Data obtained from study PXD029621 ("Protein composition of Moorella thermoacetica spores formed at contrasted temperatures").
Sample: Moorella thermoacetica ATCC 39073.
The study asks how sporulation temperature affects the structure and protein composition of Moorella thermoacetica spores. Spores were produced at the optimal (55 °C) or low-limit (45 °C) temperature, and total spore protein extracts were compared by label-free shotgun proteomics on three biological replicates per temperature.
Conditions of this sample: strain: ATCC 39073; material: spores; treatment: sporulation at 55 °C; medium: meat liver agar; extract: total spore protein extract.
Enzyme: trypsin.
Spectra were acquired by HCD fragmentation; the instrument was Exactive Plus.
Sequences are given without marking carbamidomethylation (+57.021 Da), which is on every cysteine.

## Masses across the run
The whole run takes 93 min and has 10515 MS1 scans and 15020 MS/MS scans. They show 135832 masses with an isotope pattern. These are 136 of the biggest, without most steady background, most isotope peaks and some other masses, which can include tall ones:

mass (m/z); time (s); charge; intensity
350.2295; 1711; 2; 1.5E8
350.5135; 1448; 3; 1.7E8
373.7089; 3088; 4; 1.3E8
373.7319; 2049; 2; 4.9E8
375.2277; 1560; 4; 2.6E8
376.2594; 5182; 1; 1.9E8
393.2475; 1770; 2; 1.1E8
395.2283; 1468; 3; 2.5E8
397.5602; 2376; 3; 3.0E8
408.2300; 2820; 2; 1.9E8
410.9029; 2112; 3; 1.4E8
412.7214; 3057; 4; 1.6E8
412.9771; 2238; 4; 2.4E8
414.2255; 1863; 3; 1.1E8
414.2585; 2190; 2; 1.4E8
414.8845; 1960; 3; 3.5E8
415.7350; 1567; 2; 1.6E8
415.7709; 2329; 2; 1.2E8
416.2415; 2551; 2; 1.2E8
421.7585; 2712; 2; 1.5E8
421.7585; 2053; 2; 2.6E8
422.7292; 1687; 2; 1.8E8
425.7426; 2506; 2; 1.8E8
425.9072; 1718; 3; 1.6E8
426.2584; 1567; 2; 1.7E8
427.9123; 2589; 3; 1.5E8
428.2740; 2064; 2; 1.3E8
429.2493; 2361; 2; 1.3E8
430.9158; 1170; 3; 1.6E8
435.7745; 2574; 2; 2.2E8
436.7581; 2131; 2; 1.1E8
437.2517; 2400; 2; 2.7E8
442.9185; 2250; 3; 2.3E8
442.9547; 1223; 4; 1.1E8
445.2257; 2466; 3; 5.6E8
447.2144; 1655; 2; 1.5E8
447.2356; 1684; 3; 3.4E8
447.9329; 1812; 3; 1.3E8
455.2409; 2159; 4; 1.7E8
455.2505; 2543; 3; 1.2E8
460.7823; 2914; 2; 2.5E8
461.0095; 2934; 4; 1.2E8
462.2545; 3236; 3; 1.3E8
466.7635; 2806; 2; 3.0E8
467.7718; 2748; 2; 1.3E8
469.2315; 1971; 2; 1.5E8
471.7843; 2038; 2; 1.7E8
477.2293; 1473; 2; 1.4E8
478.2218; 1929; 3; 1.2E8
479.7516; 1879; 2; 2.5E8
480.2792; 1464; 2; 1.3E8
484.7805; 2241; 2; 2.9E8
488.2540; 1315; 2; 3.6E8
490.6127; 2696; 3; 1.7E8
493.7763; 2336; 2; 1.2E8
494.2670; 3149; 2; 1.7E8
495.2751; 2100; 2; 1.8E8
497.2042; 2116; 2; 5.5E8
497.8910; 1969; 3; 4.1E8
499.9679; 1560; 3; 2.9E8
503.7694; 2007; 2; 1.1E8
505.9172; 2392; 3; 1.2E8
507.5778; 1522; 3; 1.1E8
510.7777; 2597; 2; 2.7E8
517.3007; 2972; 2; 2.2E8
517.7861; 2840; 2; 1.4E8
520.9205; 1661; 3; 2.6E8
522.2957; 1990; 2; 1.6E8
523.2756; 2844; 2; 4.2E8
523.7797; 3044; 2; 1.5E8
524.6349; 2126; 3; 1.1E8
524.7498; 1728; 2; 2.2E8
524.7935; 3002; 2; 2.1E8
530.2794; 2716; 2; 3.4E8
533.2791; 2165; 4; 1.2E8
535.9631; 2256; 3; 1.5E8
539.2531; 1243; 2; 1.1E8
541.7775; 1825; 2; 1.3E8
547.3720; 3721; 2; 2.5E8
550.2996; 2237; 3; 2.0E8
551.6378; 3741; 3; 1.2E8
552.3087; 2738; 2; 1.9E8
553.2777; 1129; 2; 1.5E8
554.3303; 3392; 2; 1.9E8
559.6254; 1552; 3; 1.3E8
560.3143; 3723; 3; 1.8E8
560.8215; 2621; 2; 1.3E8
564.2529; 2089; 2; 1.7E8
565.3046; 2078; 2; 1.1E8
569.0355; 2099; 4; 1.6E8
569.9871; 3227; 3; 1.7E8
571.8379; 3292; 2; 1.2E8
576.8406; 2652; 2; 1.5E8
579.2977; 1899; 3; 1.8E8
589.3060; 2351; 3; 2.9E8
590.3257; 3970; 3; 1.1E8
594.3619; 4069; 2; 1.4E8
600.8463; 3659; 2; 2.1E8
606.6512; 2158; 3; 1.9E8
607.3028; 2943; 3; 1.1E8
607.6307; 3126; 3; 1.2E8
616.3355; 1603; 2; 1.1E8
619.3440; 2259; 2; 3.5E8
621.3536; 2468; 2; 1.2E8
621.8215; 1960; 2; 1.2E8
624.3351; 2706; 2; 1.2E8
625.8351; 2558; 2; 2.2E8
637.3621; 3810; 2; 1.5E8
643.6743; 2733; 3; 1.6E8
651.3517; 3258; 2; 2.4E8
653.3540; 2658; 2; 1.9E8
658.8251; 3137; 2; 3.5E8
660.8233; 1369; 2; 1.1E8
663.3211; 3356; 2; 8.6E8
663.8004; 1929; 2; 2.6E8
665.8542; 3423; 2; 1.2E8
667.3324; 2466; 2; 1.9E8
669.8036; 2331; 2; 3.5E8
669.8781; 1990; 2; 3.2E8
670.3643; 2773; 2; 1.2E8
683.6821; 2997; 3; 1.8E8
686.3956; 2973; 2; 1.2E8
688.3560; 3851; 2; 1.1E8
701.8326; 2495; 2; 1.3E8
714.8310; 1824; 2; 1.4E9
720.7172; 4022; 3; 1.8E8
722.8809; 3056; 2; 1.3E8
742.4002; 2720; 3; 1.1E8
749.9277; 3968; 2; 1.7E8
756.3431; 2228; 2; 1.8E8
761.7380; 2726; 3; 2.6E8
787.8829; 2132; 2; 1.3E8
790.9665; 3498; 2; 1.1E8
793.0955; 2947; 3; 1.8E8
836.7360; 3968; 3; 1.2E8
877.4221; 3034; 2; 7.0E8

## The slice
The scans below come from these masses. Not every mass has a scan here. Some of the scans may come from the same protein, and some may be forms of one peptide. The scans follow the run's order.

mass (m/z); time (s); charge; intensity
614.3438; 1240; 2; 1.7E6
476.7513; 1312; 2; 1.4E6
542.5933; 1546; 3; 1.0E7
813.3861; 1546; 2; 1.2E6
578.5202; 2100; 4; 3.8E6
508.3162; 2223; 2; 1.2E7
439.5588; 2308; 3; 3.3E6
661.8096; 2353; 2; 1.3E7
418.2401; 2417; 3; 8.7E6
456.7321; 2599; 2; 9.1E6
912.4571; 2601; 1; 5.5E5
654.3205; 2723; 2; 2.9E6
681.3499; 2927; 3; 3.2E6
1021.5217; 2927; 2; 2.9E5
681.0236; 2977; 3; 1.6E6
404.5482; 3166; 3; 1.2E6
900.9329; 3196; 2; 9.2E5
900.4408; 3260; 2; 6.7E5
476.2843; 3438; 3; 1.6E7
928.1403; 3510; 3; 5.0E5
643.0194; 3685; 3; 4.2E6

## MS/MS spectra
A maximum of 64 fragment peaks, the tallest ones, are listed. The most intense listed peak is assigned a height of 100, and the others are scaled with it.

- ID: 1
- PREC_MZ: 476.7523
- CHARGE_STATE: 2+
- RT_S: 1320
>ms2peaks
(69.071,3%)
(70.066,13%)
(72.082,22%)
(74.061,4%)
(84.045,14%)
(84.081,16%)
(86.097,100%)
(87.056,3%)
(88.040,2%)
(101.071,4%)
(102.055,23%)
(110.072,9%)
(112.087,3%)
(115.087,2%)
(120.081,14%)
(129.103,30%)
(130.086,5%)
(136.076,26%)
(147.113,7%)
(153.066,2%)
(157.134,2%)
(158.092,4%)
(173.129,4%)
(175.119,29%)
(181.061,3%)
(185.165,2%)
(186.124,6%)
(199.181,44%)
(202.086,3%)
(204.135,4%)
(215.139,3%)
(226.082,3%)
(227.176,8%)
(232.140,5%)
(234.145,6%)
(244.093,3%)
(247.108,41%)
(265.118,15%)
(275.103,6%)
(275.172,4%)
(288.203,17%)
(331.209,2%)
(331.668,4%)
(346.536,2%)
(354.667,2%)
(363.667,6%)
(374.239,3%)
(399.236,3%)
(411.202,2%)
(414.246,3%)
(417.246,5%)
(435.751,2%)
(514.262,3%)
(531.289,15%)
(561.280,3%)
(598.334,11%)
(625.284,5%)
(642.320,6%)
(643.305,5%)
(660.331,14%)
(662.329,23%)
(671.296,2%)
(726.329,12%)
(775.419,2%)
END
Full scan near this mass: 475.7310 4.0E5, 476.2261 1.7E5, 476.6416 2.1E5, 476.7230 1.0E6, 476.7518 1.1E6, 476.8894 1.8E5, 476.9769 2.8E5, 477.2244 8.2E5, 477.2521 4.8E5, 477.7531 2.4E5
Sequence: IITM[+15.9949]M[+15.9949]VGR
Assignment confidence: near certain
Matched peaks: 72.082 is imm V | 74.061 is imm T | 86.097 is imm L/I | 112.087 is imm R-NH3 | 158.092 is y1-NH3 | 175.119 is y1 | 199.181 is a2 | 227.176 is b2 | 232.140 is y2 | 331.209 is y3 | 331.668 is y6-CH4SO 2+ | 354.667 is y6-H2O 2+ | 363.667 is y6 2+ | 411.202 is y7-H2O 2+ | 414.246 is y4-CH4SO | 561.280 is y5-CH4SO | 625.284 is y5 | 662.329 is y6-CH4SO | 726.329 is y6 | 775.419 is y7-CH4SO

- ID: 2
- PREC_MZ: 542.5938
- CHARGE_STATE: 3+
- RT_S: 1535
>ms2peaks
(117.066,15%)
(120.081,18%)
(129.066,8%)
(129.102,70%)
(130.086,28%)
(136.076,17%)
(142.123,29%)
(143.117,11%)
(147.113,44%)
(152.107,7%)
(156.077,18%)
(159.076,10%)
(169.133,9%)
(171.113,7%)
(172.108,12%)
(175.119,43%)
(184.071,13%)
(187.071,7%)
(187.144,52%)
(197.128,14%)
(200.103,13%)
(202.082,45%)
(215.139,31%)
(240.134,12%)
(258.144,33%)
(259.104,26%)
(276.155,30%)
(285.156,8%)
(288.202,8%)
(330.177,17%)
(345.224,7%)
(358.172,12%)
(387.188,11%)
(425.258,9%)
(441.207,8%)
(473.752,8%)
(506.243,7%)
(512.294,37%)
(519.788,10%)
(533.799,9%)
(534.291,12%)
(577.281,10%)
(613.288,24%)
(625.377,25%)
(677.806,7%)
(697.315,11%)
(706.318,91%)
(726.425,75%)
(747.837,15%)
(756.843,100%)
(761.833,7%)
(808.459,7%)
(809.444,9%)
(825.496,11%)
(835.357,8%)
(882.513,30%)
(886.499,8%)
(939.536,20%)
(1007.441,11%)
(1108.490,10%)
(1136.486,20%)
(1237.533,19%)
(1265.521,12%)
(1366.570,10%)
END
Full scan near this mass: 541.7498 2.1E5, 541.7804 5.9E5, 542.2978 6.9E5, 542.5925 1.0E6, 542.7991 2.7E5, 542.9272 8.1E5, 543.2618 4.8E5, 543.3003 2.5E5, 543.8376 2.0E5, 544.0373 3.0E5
Sequence: ITGEFSREEATEEK
Assignment confidence: near certain
Matched peaks: 120.081 is imm F | 129.102 is y1-H2O | 130.086 is y1-NH3 | 147.113 is y1 | 159.076 is int. TG | 187.071 is int. GE | 187.144 is a2 | 197.128 is b2-H2O | 215.139 is b2 | 258.144 is y2-H2O | 276.155 is y2 | 387.188 is y3-H2O | 506.243 is y4 | 577.281 is y5 | 613.288 is y10 2+ | 677.806 is y11 2+ | 697.315 is y12-H2O 2+ | 706.318 is y6 | 747.837 is y13-H2O 2+ | 756.843 is y13 2+ | 835.357 is y7

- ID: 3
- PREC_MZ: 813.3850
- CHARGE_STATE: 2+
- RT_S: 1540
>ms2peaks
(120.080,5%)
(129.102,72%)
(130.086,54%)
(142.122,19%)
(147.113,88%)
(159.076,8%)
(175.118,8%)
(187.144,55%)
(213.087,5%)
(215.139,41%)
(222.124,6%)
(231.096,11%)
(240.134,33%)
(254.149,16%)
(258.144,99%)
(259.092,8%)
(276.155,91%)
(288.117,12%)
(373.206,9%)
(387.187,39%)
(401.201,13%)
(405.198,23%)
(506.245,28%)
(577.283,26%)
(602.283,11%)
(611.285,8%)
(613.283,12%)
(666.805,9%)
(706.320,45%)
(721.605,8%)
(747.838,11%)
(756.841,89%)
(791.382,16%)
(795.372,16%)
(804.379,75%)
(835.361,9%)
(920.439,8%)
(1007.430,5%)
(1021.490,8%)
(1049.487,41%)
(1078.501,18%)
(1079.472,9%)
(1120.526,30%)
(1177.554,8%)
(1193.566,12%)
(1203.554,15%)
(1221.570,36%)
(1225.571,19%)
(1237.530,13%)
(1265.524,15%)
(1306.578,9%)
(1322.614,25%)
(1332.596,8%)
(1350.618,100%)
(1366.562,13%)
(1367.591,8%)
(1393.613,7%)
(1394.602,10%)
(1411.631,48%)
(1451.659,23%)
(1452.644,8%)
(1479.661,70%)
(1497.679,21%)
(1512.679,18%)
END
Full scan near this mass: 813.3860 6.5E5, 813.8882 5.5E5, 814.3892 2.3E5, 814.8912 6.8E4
Same neutral mass as scan 2, in a different charge state and at about the same time. Shared peaks include scan 2's y1, y2, y4, y5, y6, y7, y10 2+ and y13 2+.
Sequence: ITGEFSREEATEEK
Assignment confidence: near certain
Matched peaks: 120.080 is imm F | 129.102 is y1-H2O | 130.086 is y1-NH3 | 147.113 is y1 | 159.076 is int. TG | 187.144 is a2 | 213.087 is int. TE-H2O | 215.139 is b2 | 231.096 is int. TE | 254.149 is b3-H2O | 258.144 is y2-H2O | 259.092 is int. EE | 276.155 is y2 | 288.117 is int. TGE | 373.206 is a4 | 387.187 is y3-H2O | 401.201 is b4 | 405.198 is y3 | 506.245 is y4 | 577.283 is y5 | 602.283 is b11-H2O 2+ | 611.285 is b11 2+ | 613.283 is y10 2+ | 666.805 is b12-H2O 2+ | 706.320 is y6 | 747.838 is y13-H2O 2+ | 756.841 is y13 2+ | 804.379 is prec-H2O 2+ | 835.361 is y7 | 920.439 is b8 | 1021.490 is a9 | 1049.487 is b9 | 1078.501 is y9 | 1120.526 is b10 | 1203.554 is b11-H2O | 1221.570 is b11 | 1225.571 is y10 | 1322.614 is a12 | 1332.596 is b12-H2O | 1350.618 is b12 | 1393.613 is y12-H2O | 1394.602 is y12-NH3 | 1411.631 is y12 | 1451.659 is a13 | 1479.661 is b13 | 1512.679 is y13

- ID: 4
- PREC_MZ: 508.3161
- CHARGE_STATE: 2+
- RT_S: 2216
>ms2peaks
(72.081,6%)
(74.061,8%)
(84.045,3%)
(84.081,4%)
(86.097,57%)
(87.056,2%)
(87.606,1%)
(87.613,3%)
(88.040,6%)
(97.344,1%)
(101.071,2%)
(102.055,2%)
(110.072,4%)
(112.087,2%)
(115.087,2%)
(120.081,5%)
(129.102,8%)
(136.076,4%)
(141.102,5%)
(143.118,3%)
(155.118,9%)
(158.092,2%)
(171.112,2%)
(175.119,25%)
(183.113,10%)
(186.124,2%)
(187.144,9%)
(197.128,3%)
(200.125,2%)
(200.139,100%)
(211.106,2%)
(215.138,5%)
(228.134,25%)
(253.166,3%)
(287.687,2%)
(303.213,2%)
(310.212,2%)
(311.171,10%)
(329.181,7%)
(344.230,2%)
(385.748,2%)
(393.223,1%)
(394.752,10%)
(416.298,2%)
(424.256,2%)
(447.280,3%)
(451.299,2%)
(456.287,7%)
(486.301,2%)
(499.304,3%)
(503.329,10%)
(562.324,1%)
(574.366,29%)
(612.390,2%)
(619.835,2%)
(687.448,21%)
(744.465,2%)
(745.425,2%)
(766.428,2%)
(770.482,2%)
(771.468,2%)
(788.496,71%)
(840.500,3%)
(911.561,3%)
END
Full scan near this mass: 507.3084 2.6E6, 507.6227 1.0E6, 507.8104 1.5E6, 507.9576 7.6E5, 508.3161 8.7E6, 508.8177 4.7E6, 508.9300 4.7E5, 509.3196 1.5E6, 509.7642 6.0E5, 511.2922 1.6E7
Sequence: NITLASLKR
Assignment confidence: near certain
Matched peaks: 74.061 is imm T | 84.081 is imm K-NH3 | 86.097 is imm L/I | 87.056 is a1 | 112.087 is imm R-NH3 | 158.092 is y1-NH3 | 175.119 is y1 | 187.144 is int. IT-CO | 197.128 is int. IT-H2O | 200.139 is a2 | 211.106 is b2-NH3 | 215.138 is int. IT | 228.134 is b2 | 287.687 is y5 2+ | 303.213 is y2 | 311.171 is b3-H2O | 329.181 is b3 | 344.230 is y6 2+ | 385.748 is y7-H2O 2+ | 394.752 is y7 2+ | 416.298 is y3 | 424.256 is b4-H2O | 451.299 is y8 2+ | 486.301 is y4-NH3 | 503.329 is y4 | 574.366 is y5 | 687.448 is y6 | 770.482 is y7-H2O | 771.468 is y7-NH3 | 788.496 is y7

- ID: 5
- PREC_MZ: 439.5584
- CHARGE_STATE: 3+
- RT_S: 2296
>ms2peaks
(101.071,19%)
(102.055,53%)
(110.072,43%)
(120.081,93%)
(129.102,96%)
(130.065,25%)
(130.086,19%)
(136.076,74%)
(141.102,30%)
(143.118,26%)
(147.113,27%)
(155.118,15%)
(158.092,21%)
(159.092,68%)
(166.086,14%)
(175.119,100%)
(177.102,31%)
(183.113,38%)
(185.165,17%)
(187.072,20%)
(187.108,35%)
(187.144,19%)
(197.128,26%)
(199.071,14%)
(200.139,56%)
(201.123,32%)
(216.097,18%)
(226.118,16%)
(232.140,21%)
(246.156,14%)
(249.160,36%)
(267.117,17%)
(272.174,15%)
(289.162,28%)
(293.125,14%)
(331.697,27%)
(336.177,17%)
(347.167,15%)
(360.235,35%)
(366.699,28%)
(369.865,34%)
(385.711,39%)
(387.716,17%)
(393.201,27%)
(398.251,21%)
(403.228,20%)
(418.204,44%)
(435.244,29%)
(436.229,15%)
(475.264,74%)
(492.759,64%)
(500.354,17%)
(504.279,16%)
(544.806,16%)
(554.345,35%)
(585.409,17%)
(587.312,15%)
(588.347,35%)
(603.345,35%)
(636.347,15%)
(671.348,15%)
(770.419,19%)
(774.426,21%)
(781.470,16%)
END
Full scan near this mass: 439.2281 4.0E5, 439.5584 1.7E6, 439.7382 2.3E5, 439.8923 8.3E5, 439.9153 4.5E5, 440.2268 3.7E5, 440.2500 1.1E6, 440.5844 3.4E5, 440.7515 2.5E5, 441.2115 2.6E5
Sequence: NEGEIWLDGRK
Assignment confidence: near certain
Matched peaks: 102.055 is imm E | 129.102 is y1-H2O | 130.086 is y1-NH3 | 147.113 is y1 | 159.092 is imm W | 216.097 is a2 | 360.235 is y3 | 387.716 is y6 2+ | 475.264 is y4 | 588.347 is y5 | 774.426 is y6

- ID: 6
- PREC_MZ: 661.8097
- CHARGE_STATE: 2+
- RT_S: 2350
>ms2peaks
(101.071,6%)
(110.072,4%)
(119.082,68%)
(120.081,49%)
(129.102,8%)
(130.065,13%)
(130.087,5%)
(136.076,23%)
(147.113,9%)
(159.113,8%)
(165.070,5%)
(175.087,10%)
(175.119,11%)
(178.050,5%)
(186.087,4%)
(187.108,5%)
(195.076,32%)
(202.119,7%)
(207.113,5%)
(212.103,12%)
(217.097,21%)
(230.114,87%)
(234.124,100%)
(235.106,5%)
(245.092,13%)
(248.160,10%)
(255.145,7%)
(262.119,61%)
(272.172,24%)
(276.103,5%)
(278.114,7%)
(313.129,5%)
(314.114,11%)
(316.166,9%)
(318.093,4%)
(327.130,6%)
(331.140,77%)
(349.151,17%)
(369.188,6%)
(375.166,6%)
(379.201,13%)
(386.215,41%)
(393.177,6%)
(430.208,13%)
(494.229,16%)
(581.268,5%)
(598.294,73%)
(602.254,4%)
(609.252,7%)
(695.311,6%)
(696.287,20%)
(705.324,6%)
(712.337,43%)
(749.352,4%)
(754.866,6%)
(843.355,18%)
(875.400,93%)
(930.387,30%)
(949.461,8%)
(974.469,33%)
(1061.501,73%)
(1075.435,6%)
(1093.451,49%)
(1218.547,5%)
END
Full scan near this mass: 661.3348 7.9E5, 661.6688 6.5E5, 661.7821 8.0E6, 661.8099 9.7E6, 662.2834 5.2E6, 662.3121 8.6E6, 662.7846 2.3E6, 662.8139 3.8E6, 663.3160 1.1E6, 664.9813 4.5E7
Sequence: NFSVYNPDNPR
Assignment confidence: near certain
Matched peaks: 120.081 is imm F | 136.076 is imm Y | 159.113 is int. SV-CO | 175.119 is y1 | 187.108 is int. SV | 207.113 is int. FS-CO | 212.103 is int. NP | 217.097 is int. FS-H2O | 234.124 is a2 | 235.106 is int. FS | 245.092 is b2-NH3 | 255.145 is y2-NH3 | 262.119 is b2 | 272.172 is y2 | 278.114 is int. YN | 327.130 is int. NPD | 331.140 is b3-H2O | 349.151 is b3 | 369.188 is y3-NH3 | 375.166 is int. YNP | 386.215 is y3 | 430.208 is b4-H2O | 581.268 is y5-NH3 | 598.294 is y5 | 695.311 is y6-NH3 | 712.337 is y6 | 875.400 is y7 | 974.469 is y8 | 1061.501 is y9
Another precursor seems to contribute: TQYSFSDDMTK [z=2] - 147.113 is y1 | 230.114 is b2 | 248.160 is y2 | 379.201 is y3 | 393.177 is b3 | 494.229 is y4 | 609.252 is y5 | 696.287 is y6 | 843.355 is y7 | 930.387 is y8 | 1093.451 is y9

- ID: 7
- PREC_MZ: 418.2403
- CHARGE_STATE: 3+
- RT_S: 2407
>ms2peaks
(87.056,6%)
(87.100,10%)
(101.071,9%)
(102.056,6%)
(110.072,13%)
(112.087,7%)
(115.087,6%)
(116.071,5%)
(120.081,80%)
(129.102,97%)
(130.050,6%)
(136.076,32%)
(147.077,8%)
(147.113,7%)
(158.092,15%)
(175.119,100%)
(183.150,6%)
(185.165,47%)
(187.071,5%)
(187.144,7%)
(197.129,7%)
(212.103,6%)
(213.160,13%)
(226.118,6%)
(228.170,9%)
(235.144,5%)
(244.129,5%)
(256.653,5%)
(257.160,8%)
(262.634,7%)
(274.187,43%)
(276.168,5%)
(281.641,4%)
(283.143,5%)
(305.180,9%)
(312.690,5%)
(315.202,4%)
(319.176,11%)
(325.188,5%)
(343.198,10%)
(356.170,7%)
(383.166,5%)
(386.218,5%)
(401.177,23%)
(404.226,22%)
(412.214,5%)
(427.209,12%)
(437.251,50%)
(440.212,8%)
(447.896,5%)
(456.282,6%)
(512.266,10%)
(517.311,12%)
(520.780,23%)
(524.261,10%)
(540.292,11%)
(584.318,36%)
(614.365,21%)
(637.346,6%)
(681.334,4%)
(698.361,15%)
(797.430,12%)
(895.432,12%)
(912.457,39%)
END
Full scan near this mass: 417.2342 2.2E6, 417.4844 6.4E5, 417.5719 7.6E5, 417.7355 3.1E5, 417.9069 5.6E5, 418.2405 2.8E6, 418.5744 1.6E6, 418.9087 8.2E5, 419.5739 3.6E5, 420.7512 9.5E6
Sequence: IVKDVNFYVR
Assignment confidence: near certain
Matched peaks: 87.056 is imm N | 112.087 is imm R-NH3 | 120.081 is imm F | 136.076 is imm Y | 158.092 is y1-NH3 | 175.119 is y1 | 185.165 is a2 | 213.160 is b2 | 228.170 is int. VK | 244.129 is int. KD | 257.160 is y2-NH3 | 274.187 is y2 | 343.198 is int. VKD | 437.251 is y3 | 456.282 is b4 | 512.266 is y8-NH3 2+ | 520.780 is y8 2+ | 584.318 is y4 | 681.334 is y5-NH3 | 698.361 is y5 | 797.430 is y6 | 895.432 is y7-NH3 | 912.457 is y7

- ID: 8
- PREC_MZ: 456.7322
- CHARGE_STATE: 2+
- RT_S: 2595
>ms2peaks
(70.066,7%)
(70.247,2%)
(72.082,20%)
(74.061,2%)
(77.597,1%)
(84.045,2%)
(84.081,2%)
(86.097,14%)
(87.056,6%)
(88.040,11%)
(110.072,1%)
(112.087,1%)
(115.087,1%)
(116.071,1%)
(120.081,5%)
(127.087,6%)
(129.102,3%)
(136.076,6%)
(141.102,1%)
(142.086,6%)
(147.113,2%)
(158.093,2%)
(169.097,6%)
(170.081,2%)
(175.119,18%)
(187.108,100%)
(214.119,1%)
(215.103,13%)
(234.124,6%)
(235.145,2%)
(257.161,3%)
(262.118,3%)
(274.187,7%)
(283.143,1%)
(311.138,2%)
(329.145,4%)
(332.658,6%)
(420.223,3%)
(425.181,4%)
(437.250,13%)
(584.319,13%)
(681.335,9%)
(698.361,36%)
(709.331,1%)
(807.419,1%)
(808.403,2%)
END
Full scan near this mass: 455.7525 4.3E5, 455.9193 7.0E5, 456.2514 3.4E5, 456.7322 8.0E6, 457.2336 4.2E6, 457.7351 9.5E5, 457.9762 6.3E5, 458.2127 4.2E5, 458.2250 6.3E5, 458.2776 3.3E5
Against scan 7, this peptide measures about 340.25 Da lighter. Shared peaks include that scan's y1, y2, y3, y4 and y5.
Sequence: DVNFYVR
Assignment confidence: near certain
Matched peaks: 72.082 is imm V | 87.056 is imm N | 88.040 is a1 | 112.087 is imm R-NH3 | 120.081 is imm F | 136.076 is imm Y | 158.093 is y1-NH3 | 175.119 is y1 | 187.108 is a2 | 214.119 is int. VN | 215.103 is b2 | 234.124 is int. NF-CO | 257.161 is y2-NH3 | 262.118 is int. NF | 274.187 is y2 | 311.138 is b3-H2O | 329.145 is b3 | 420.223 is y3-NH3 | 425.181 is int. NFY | 437.250 is y3 | 584.319 is y4 | 681.335 is y5-NH3 | 698.361 is y5

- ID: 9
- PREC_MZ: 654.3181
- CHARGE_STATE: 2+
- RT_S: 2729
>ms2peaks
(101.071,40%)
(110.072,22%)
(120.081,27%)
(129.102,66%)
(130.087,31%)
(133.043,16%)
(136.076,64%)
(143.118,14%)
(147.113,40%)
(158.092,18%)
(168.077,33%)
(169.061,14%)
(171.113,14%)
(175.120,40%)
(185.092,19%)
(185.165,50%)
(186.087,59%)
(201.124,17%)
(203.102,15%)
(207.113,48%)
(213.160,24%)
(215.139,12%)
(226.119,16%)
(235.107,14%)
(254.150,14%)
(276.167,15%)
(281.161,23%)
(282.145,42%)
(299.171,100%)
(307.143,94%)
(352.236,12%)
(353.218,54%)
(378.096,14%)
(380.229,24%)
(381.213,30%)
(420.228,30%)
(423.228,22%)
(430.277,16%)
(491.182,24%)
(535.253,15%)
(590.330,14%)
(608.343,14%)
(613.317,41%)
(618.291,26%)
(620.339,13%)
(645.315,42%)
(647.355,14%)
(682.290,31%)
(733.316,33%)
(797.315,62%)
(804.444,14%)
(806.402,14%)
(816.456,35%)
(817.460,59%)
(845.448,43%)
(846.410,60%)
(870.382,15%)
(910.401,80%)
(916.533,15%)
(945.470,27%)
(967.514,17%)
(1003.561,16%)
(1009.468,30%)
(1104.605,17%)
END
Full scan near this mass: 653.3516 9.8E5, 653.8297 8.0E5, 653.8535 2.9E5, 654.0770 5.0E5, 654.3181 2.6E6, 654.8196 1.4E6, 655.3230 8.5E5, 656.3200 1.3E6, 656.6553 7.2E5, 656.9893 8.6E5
Sequence: QGLVLDM[+15.9949]DICK
Assignment confidence: near certain
Matched peaks: 101.071 is a1 | 129.102 is y1-H2O | 130.087 is y1-NH3 | 133.043 is imm C(cam) | 143.118 is int. GL-CO | 147.113 is y1 | 158.092 is a2 | 168.077 is b2-H2O | 169.061 is b2-NH3 | 171.113 is int. GL | 185.165 is int. LV-CO | 186.087 is b2 | 213.160 is int. LV | 281.161 is b3-H2O | 282.145 is b3-NH3 | 299.171 is b3 | 307.143 is y2 | 378.096 is int. DM[+15.9949]D | 380.229 is b4-H2O | 381.213 is b4-NH3 | 420.228 is y3 | 491.182 is int. LDM[+15.9949]D | 535.253 is y4 | 608.343 is b6-H2O | 618.291 is y5-CH4SO | 645.315 is prec-H2O 2+ | 682.290 is y5 | 733.316 is y6-CH4SO | 797.315 is y6 | 910.401 is y7 | 945.470 is y8-CH4SO | 1009.468 is y8

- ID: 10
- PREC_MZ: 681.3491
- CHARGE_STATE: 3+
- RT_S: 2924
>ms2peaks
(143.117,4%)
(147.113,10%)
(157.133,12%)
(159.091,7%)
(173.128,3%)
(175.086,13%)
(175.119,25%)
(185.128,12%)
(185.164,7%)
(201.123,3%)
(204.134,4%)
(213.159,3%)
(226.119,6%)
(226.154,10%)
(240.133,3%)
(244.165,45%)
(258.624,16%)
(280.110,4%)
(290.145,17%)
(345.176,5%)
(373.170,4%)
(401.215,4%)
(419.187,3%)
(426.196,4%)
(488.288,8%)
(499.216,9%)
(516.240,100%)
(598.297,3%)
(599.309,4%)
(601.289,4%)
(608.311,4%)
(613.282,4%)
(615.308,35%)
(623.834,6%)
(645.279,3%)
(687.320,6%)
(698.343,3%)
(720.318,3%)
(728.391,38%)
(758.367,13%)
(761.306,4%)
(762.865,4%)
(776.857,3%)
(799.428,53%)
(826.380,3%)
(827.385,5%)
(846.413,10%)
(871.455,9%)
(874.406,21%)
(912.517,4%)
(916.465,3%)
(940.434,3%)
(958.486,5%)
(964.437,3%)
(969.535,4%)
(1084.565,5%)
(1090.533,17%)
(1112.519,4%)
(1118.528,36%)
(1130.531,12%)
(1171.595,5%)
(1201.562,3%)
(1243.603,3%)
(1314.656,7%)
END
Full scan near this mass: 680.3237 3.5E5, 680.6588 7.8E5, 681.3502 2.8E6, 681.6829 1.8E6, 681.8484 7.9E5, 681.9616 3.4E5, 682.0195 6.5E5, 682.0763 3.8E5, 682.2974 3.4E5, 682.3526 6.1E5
Sequence: IKNSEDALSN[+0.9840]GIALVPEDR
Assignment confidence: near certain
Matched peaks: 157.133 is int. AL-CO | 173.128 is int. LS-CO | 175.119 is y1 | 185.128 is int. AL | 185.164 is int. LV-CO | 201.123 is int. LS | 213.159 is int. LV | 258.624 is y4 2+ | 290.145 is y2 | 373.170 is int. LSN[+0.9840]G | 419.187 is y3 | 499.216 is y4-NH3 | 516.240 is y4 | 615.308 is y5 | 728.391 is y6 | 758.367 is b7 | 799.428 is y7 | 871.455 is b8 | 912.517 is y8 | 958.486 is b9 | 969.535 is y9 | 1084.565 is y10 | 1112.519 is b11-H2O | 1130.531 is b11 | 1171.595 is y11 | 1243.603 is b12 | 1314.656 is b13

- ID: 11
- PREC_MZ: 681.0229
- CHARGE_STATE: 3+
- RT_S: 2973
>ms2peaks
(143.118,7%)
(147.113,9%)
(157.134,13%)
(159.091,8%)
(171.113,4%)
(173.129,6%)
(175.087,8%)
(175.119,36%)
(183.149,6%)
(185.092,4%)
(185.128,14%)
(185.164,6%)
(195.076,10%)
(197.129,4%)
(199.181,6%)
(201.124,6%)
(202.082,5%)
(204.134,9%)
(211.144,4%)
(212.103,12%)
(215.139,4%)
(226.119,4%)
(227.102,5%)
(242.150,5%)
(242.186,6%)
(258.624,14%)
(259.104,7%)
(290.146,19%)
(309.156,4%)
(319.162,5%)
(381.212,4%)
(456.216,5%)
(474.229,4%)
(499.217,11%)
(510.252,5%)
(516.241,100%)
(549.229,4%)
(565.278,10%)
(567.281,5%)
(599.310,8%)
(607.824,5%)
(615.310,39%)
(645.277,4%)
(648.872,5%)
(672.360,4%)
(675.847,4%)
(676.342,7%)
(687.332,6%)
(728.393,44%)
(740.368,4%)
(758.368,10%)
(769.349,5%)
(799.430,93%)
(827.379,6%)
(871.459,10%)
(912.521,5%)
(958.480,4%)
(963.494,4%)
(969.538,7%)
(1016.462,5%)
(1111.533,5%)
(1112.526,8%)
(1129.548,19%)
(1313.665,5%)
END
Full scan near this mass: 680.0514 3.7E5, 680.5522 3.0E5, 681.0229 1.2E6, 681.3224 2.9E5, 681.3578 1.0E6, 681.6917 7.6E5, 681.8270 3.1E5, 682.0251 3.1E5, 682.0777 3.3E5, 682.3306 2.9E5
Against scan 10, this peptide measures about 0.98 Da lighter. Shared peaks include that scan's y2, y4, y4 2+, y5, y6, y7, y8 and y9. Shifted by that mass: that scan's b11 to 1129.548, b13 to 1313.665.
Sequence: IKNSEDALSNGIALVPEDR
Assignment confidence: near certain
Matched peaks: 143.118 is int. GI-CO | 157.134 is int. AL-CO | 171.113 is int. GI | 173.129 is int. LS-CO | 175.119 is y1 | 185.128 is int. AL | 197.129 is int. VP | 201.124 is int. LS | 202.082 is int. NS | 227.102 is int. PE | 242.150 is int. GIA | 242.186 is b2 | 258.624 is y4 2+ | 259.104 is int. SNG | 290.146 is y2 | 499.217 is y4-NH3 | 516.241 is y4 | 565.278 is b11 2+ | 615.310 is y5 | 687.332 is b6 | 728.393 is y6 | 758.368 is b7 | 799.430 is y7 | 871.459 is b8 | 912.521 is y8 | 958.480 is b9 | 969.538 is y9 | 1111.533 is b11-H2O | 1112.526 is b11-NH3 | 1129.548 is b11 | 1313.665 is b13

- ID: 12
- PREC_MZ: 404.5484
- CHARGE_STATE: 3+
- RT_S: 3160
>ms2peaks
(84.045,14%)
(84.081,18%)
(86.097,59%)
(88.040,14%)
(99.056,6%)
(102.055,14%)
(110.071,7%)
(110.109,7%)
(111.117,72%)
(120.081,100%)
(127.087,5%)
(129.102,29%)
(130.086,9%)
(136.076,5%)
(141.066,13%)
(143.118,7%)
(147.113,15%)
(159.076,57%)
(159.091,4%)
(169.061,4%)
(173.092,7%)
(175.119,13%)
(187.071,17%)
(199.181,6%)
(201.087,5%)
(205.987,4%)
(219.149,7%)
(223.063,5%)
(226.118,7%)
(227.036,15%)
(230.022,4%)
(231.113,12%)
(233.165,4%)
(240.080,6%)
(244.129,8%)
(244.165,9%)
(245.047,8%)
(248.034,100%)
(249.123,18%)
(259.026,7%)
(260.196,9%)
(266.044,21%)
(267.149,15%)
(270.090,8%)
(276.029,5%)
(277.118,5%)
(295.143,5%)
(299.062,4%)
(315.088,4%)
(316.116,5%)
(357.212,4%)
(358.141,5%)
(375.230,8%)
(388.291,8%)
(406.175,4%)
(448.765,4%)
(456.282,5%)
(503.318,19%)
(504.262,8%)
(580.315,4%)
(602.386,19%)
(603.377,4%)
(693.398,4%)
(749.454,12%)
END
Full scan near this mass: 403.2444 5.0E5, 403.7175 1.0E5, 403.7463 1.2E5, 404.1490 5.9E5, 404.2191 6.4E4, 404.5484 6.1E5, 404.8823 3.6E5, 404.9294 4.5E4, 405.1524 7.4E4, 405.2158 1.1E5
Sequence: DAEFFVDKLK
Assignment confidence: near certain
Matched peaks: 84.045 is imm E-H2O | 84.081 is imm K-NH3 | 86.097 is imm L/I | 88.040 is a1 | 102.055 is imm E | 120.081 is imm F | 129.102 is y1-H2O | 130.086 is y1-NH3 | 147.113 is y1 | 159.076 is a2 | 169.061 is b2-H2O | 187.071 is b2 | 260.196 is y2 | 316.116 is b3 | 357.212 is int. DKL | 375.230 is y6 2+ | 388.291 is y3 | 448.765 is y7 2+ | 456.282 is int. VDKL | 503.318 is y4 | 602.386 is y5 | 749.454 is y6

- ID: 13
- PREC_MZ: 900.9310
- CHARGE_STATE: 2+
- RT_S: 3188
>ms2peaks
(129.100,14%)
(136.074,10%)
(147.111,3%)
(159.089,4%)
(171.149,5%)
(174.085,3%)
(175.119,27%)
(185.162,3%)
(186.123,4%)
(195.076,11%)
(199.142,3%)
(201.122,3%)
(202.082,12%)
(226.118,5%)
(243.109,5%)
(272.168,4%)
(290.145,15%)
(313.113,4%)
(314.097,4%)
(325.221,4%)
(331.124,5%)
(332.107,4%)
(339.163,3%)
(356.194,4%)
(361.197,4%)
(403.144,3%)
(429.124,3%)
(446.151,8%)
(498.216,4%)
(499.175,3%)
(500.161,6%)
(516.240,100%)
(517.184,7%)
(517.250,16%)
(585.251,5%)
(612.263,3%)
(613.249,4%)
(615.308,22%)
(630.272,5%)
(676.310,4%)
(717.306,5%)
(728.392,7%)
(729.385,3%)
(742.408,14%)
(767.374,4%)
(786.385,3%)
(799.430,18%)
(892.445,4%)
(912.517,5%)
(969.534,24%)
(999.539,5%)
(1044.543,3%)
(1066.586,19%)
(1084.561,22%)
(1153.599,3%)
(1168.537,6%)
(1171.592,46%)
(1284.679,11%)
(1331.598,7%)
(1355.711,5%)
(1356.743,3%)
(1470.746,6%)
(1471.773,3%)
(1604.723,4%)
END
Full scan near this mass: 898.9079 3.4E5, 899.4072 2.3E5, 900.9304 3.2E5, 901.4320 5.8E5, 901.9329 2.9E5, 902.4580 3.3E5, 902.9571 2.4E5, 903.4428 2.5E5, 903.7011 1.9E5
Relative to scan 10, the neutral mass is about 241.18 Da lighter. Recurring here: scan 10's y4, y5, y6, y7, y8, y9, y10 and y11. Shifted by that mass: scan 10's b7 to 517.184 (b5 here), b8 to 630.272 (b6 here), b9 to 717.306 (b7 here).
Sequence: NSEDALSN[+0.9840]GIALVPEDR
Assignment confidence: near certain
Matched peaks: 174.085 is a2 | 175.119 is y1 | 201.122 is int. LS | 202.082 is b2 | 290.145 is y2 | 313.113 is b3-H2O | 314.097 is b3-NH3 | 331.124 is b3 | 332.107 is int. SED | 403.144 is int. SEDA | 429.124 is b4-NH3 | 446.151 is b4 | 499.175 is b5-H2O | 500.161 is b5-NH3 | 516.240 is y4 | 517.184 is b5 | 612.263 is b6-H2O | 613.249 is b6-NH3 | 615.308 is y5 | 630.272 is b6 | 717.306 is b7 | 728.392 is y6 | 799.430 is y7 | 912.517 is y8 | 969.534 is y9 | 1084.561 is y10 | 1168.537 is b12-H2O | 1171.592 is y11 | 1284.679 is y12 | 1355.711 is y13 | 1470.746 is y14

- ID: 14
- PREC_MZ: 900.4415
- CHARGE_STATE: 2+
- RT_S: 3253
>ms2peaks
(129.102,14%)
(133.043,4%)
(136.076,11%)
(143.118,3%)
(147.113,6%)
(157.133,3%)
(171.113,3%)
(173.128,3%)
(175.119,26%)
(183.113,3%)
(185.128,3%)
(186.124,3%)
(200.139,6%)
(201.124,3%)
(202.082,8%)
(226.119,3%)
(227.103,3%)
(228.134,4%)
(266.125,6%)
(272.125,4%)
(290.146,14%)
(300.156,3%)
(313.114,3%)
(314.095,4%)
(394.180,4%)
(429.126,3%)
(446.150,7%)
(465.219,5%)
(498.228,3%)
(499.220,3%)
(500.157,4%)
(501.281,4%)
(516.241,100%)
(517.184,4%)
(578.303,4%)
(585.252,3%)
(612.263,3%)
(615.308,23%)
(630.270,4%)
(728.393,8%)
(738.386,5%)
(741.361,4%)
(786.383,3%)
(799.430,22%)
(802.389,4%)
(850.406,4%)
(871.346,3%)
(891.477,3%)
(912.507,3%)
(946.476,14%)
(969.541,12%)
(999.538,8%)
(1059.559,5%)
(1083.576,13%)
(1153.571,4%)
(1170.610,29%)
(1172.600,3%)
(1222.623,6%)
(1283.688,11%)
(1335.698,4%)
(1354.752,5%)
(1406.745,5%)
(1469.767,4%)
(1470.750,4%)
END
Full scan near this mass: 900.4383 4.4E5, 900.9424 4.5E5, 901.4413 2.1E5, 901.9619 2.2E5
Relative to scan 13, this peptide measures about 0.98 Da lighter. The peaks in common include scan 13's y1, y2, y4, y5, y6, y7, y8 and y9. Moved by the same mass: scan 13's y10 to 1083.576, y11 to 1170.610, y12 to 1283.688, y14 to 1469.767.
Sequence: NSEDALSNGIALVPEDR
Assignment confidence: near certain
Matched peaks: 143.118 is int. GI-CO | 157.133 is int. AL-CO | 171.113 is int. GI | 173.128 is int. LS-CO | 175.119 is y1 | 183.113 is int. LS-H2O | 185.128 is int. AL | 201.124 is int. LS | 202.082 is b2 | 227.103 is int. PE | 290.146 is y2 | 300.156 is int. DAL | 313.114 is b3-H2O | 314.095 is b3-NH3 | 429.126 is b4-NH3 | 446.150 is b4 | 498.228 is y4-H2O | 500.157 is b5-NH3 | 516.241 is y4 | 517.184 is b5 | 612.263 is b6-H2O | 615.308 is y5 | 630.270 is b6 | 728.393 is y6 | 799.430 is y7 | 871.346 is b9-NH3 | 912.507 is y8 | 969.541 is y9 | 1083.576 is y10 | 1170.610 is y11 | 1283.688 is y12 | 1469.767 is y14

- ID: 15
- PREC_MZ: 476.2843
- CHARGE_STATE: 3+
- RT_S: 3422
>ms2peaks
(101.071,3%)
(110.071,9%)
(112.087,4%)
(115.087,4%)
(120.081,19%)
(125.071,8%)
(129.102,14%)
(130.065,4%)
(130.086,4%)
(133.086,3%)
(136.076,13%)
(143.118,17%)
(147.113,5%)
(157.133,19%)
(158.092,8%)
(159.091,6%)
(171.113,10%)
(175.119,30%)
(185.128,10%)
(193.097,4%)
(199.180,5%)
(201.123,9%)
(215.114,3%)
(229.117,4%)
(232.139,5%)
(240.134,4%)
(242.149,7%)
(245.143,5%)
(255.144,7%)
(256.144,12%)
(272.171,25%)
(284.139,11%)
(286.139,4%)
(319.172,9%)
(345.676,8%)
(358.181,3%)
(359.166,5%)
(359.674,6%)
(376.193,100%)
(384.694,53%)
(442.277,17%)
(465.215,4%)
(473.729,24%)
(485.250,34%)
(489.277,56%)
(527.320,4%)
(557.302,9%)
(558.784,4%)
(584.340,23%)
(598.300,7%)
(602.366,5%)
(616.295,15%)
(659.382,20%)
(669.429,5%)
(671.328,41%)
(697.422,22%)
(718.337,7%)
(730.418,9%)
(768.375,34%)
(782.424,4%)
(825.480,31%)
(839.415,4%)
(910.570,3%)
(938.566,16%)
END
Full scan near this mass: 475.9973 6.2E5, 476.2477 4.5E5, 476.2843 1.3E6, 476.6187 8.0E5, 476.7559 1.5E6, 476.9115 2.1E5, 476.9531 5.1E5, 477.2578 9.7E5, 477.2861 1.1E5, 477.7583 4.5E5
Sequence: KGEVLGIAGLIGSGR
Assignment confidence: near certain
Matched peaks: 112.087 is imm R-NH3 | 143.118 is int. LG-CO | 157.133 is int. IA-CO | 158.092 is y1-NH3 | 171.113 is int. LG | 175.119 is y1 | 185.128 is int. IA | 201.123 is int. EV-CO | 215.114 is y2-NH3 | 229.117 is int. EV | 232.139 is y2 | 242.149 is int. GIA | 245.143 is y5 2+ | 286.139 is int. GEV | 319.172 is y3 | 358.181 is y4-H2O | 359.166 is y4-NH3 | 376.193 is y4 | 489.277 is y5 | 527.320 is b5 | 584.340 is b6 | 602.366 is y6 | 659.382 is y7 | 669.429 is a7 | 697.422 is b7 | 730.418 is y8 | 825.480 is b9 | 910.570 is a10 | 938.566 is b10

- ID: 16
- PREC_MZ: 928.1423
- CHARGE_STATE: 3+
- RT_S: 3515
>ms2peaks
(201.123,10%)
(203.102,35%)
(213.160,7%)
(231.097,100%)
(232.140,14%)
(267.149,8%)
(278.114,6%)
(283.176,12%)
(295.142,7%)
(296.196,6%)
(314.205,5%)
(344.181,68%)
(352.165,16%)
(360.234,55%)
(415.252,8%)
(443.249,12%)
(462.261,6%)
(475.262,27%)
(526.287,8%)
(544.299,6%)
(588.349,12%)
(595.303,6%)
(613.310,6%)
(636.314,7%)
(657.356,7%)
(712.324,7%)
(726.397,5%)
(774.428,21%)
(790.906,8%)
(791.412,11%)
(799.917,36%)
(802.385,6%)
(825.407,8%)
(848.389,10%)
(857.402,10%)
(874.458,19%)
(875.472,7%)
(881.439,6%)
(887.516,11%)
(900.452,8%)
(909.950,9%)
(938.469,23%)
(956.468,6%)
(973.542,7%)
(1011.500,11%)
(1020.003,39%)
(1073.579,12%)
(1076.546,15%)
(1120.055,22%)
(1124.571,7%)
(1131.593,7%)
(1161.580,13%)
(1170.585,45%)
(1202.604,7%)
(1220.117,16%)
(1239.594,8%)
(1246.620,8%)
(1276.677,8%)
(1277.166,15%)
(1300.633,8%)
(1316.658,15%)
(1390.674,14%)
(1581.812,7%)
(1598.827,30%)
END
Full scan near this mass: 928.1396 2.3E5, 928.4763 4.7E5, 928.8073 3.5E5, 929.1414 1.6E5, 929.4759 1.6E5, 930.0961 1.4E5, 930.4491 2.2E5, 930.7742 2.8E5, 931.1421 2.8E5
Compared with scan 5, this peptide measures about 1465.75 Da heavier. Recurring here: scan 5's y3, y4, y5 and y6.
Sequence: TELVTSIYGGYPGKNEGEIWLDGRK
Assignment confidence: near certain
Matched peaks: 201.123 is int. VT | 203.102 is a2 | 213.160 is int. LV | 231.097 is b2 | 278.114 is int. YGG | 283.176 is int. PGK | 296.196 is int. LVT-H2O | 314.205 is int. LVT | 344.181 is b3 | 360.234 is y3 | 415.252 is a4 | 443.249 is b4 | 475.262 is y4 | 526.287 is b5-H2O | 544.299 is b5 | 588.349 is y5 | 613.310 is b6-H2O | 726.397 is b7-H2O | 774.428 is y6 | 790.906 is b15 2+ | 791.412 is y14-NH3 2+ | 799.917 is y14 2+ | 881.439 is y15 2+ | 887.516 is y7 | 909.950 is y16 2+ | 938.469 is y17 2+ | 1011.500 is y18-NH3 2+ | 1020.003 is y18 2+ | 1073.579 is y9 | 1076.546 is y19 2+ | 1120.055 is y20 2+ | 1161.580 is y21-H2O 2+ | 1170.585 is y21 2+ | 1202.604 is y10 | 1220.117 is y22 2+ | 1316.658 is y11 | 1581.812 is y14-NH3 | 1598.827 is y14

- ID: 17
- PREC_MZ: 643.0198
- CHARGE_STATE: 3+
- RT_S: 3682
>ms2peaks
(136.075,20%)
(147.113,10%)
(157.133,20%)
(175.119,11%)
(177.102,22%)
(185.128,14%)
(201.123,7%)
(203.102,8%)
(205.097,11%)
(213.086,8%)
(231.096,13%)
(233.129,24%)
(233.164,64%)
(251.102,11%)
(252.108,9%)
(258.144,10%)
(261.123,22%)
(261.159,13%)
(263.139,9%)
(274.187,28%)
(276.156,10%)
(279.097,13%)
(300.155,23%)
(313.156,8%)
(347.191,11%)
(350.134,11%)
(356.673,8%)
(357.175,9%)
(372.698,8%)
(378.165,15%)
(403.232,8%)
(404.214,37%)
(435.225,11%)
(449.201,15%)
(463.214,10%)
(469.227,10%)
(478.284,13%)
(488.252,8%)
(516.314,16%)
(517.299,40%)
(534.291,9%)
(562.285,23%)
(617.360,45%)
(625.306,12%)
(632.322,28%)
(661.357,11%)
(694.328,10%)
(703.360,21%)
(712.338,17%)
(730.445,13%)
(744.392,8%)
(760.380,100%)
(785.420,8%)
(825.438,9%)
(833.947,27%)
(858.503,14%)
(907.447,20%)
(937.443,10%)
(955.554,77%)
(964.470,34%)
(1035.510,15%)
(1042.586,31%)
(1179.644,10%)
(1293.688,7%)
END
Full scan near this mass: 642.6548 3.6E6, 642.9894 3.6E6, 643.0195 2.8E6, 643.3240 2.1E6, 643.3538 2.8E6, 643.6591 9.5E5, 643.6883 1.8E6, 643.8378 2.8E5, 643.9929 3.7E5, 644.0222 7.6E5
Sequence: LFPYINHSPGAITLEVR
Assignment confidence: near certain
Matched peaks: 136.075 is imm Y | 175.119 is y1 | 233.164 is a2 | 261.159 is b2 | 274.187 is y2 | 403.232 is y3 | 478.284 is y9 2+ | 488.252 is int. PYIN | 516.314 is y4 | 617.360 is y5 | 625.306 is int. PYINH | 712.338 is int. PYINHS | 730.445 is y6 | 785.420 is y14 2+ | 825.438 is y15-NH3 2+ | 833.947 is y15 2+ | 858.503 is y8 | 955.554 is y9 | 1042.586 is y10 | 1179.644 is y11 | 1293.688 is y12

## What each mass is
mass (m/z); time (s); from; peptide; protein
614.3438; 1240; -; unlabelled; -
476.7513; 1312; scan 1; IITM[+15.9949]M[+15.9949]VGR; xylG
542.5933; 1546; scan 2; ITGEFSREEATEEK; xylG
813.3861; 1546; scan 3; ITGEFSREEATEEK; xylG
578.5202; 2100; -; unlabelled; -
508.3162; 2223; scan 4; NITLASLKR; xylG
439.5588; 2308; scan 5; NEGEIWLDGRK; xylG
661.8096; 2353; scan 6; NFSVYNPDNPR; xylG
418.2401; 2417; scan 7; IVKDVNFYVR; xylG
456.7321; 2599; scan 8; DVNFYVR; xylG
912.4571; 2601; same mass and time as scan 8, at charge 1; DVNFYVR; xylG
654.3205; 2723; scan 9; QGLVLDM[+15.9949]DICK; xylG
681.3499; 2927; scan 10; IKNSEDALSN[+0.9840]GIALVPEDR; xylG
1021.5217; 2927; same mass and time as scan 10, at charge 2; IKNSEDALSN[+0.9840]GIALVPEDR; xylG
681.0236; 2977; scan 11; IKNSEDALSNGIALVPEDR; xylG
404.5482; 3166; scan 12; DAEFFVDKLK; xylG
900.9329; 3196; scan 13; NSEDALSN[+0.9840]GIALVPEDR; xylG
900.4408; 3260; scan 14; NSEDALSNGIALVPEDR; xylG
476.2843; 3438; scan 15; KGEVLGIAGLIGSGR; xylG
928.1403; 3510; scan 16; TELVTSIYGGYPGKNEGEIWLDGRK; xylG
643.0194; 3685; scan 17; LFPYINHSPGAITLEVR; xylG

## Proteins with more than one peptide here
- Scans 1, 2, 3, 4, 5, 6, 7, 8, 9, 10, 11, 12, 13, 14, 15, 16 and 17: 14 peptides of Xylose import ATP-binding protein XylG (xylG, Q2RGX2). These scans cover residues 235-242, 247-274, 277-326, 329-347, 350-369, 383-392 and 482-495 of its 504 residues.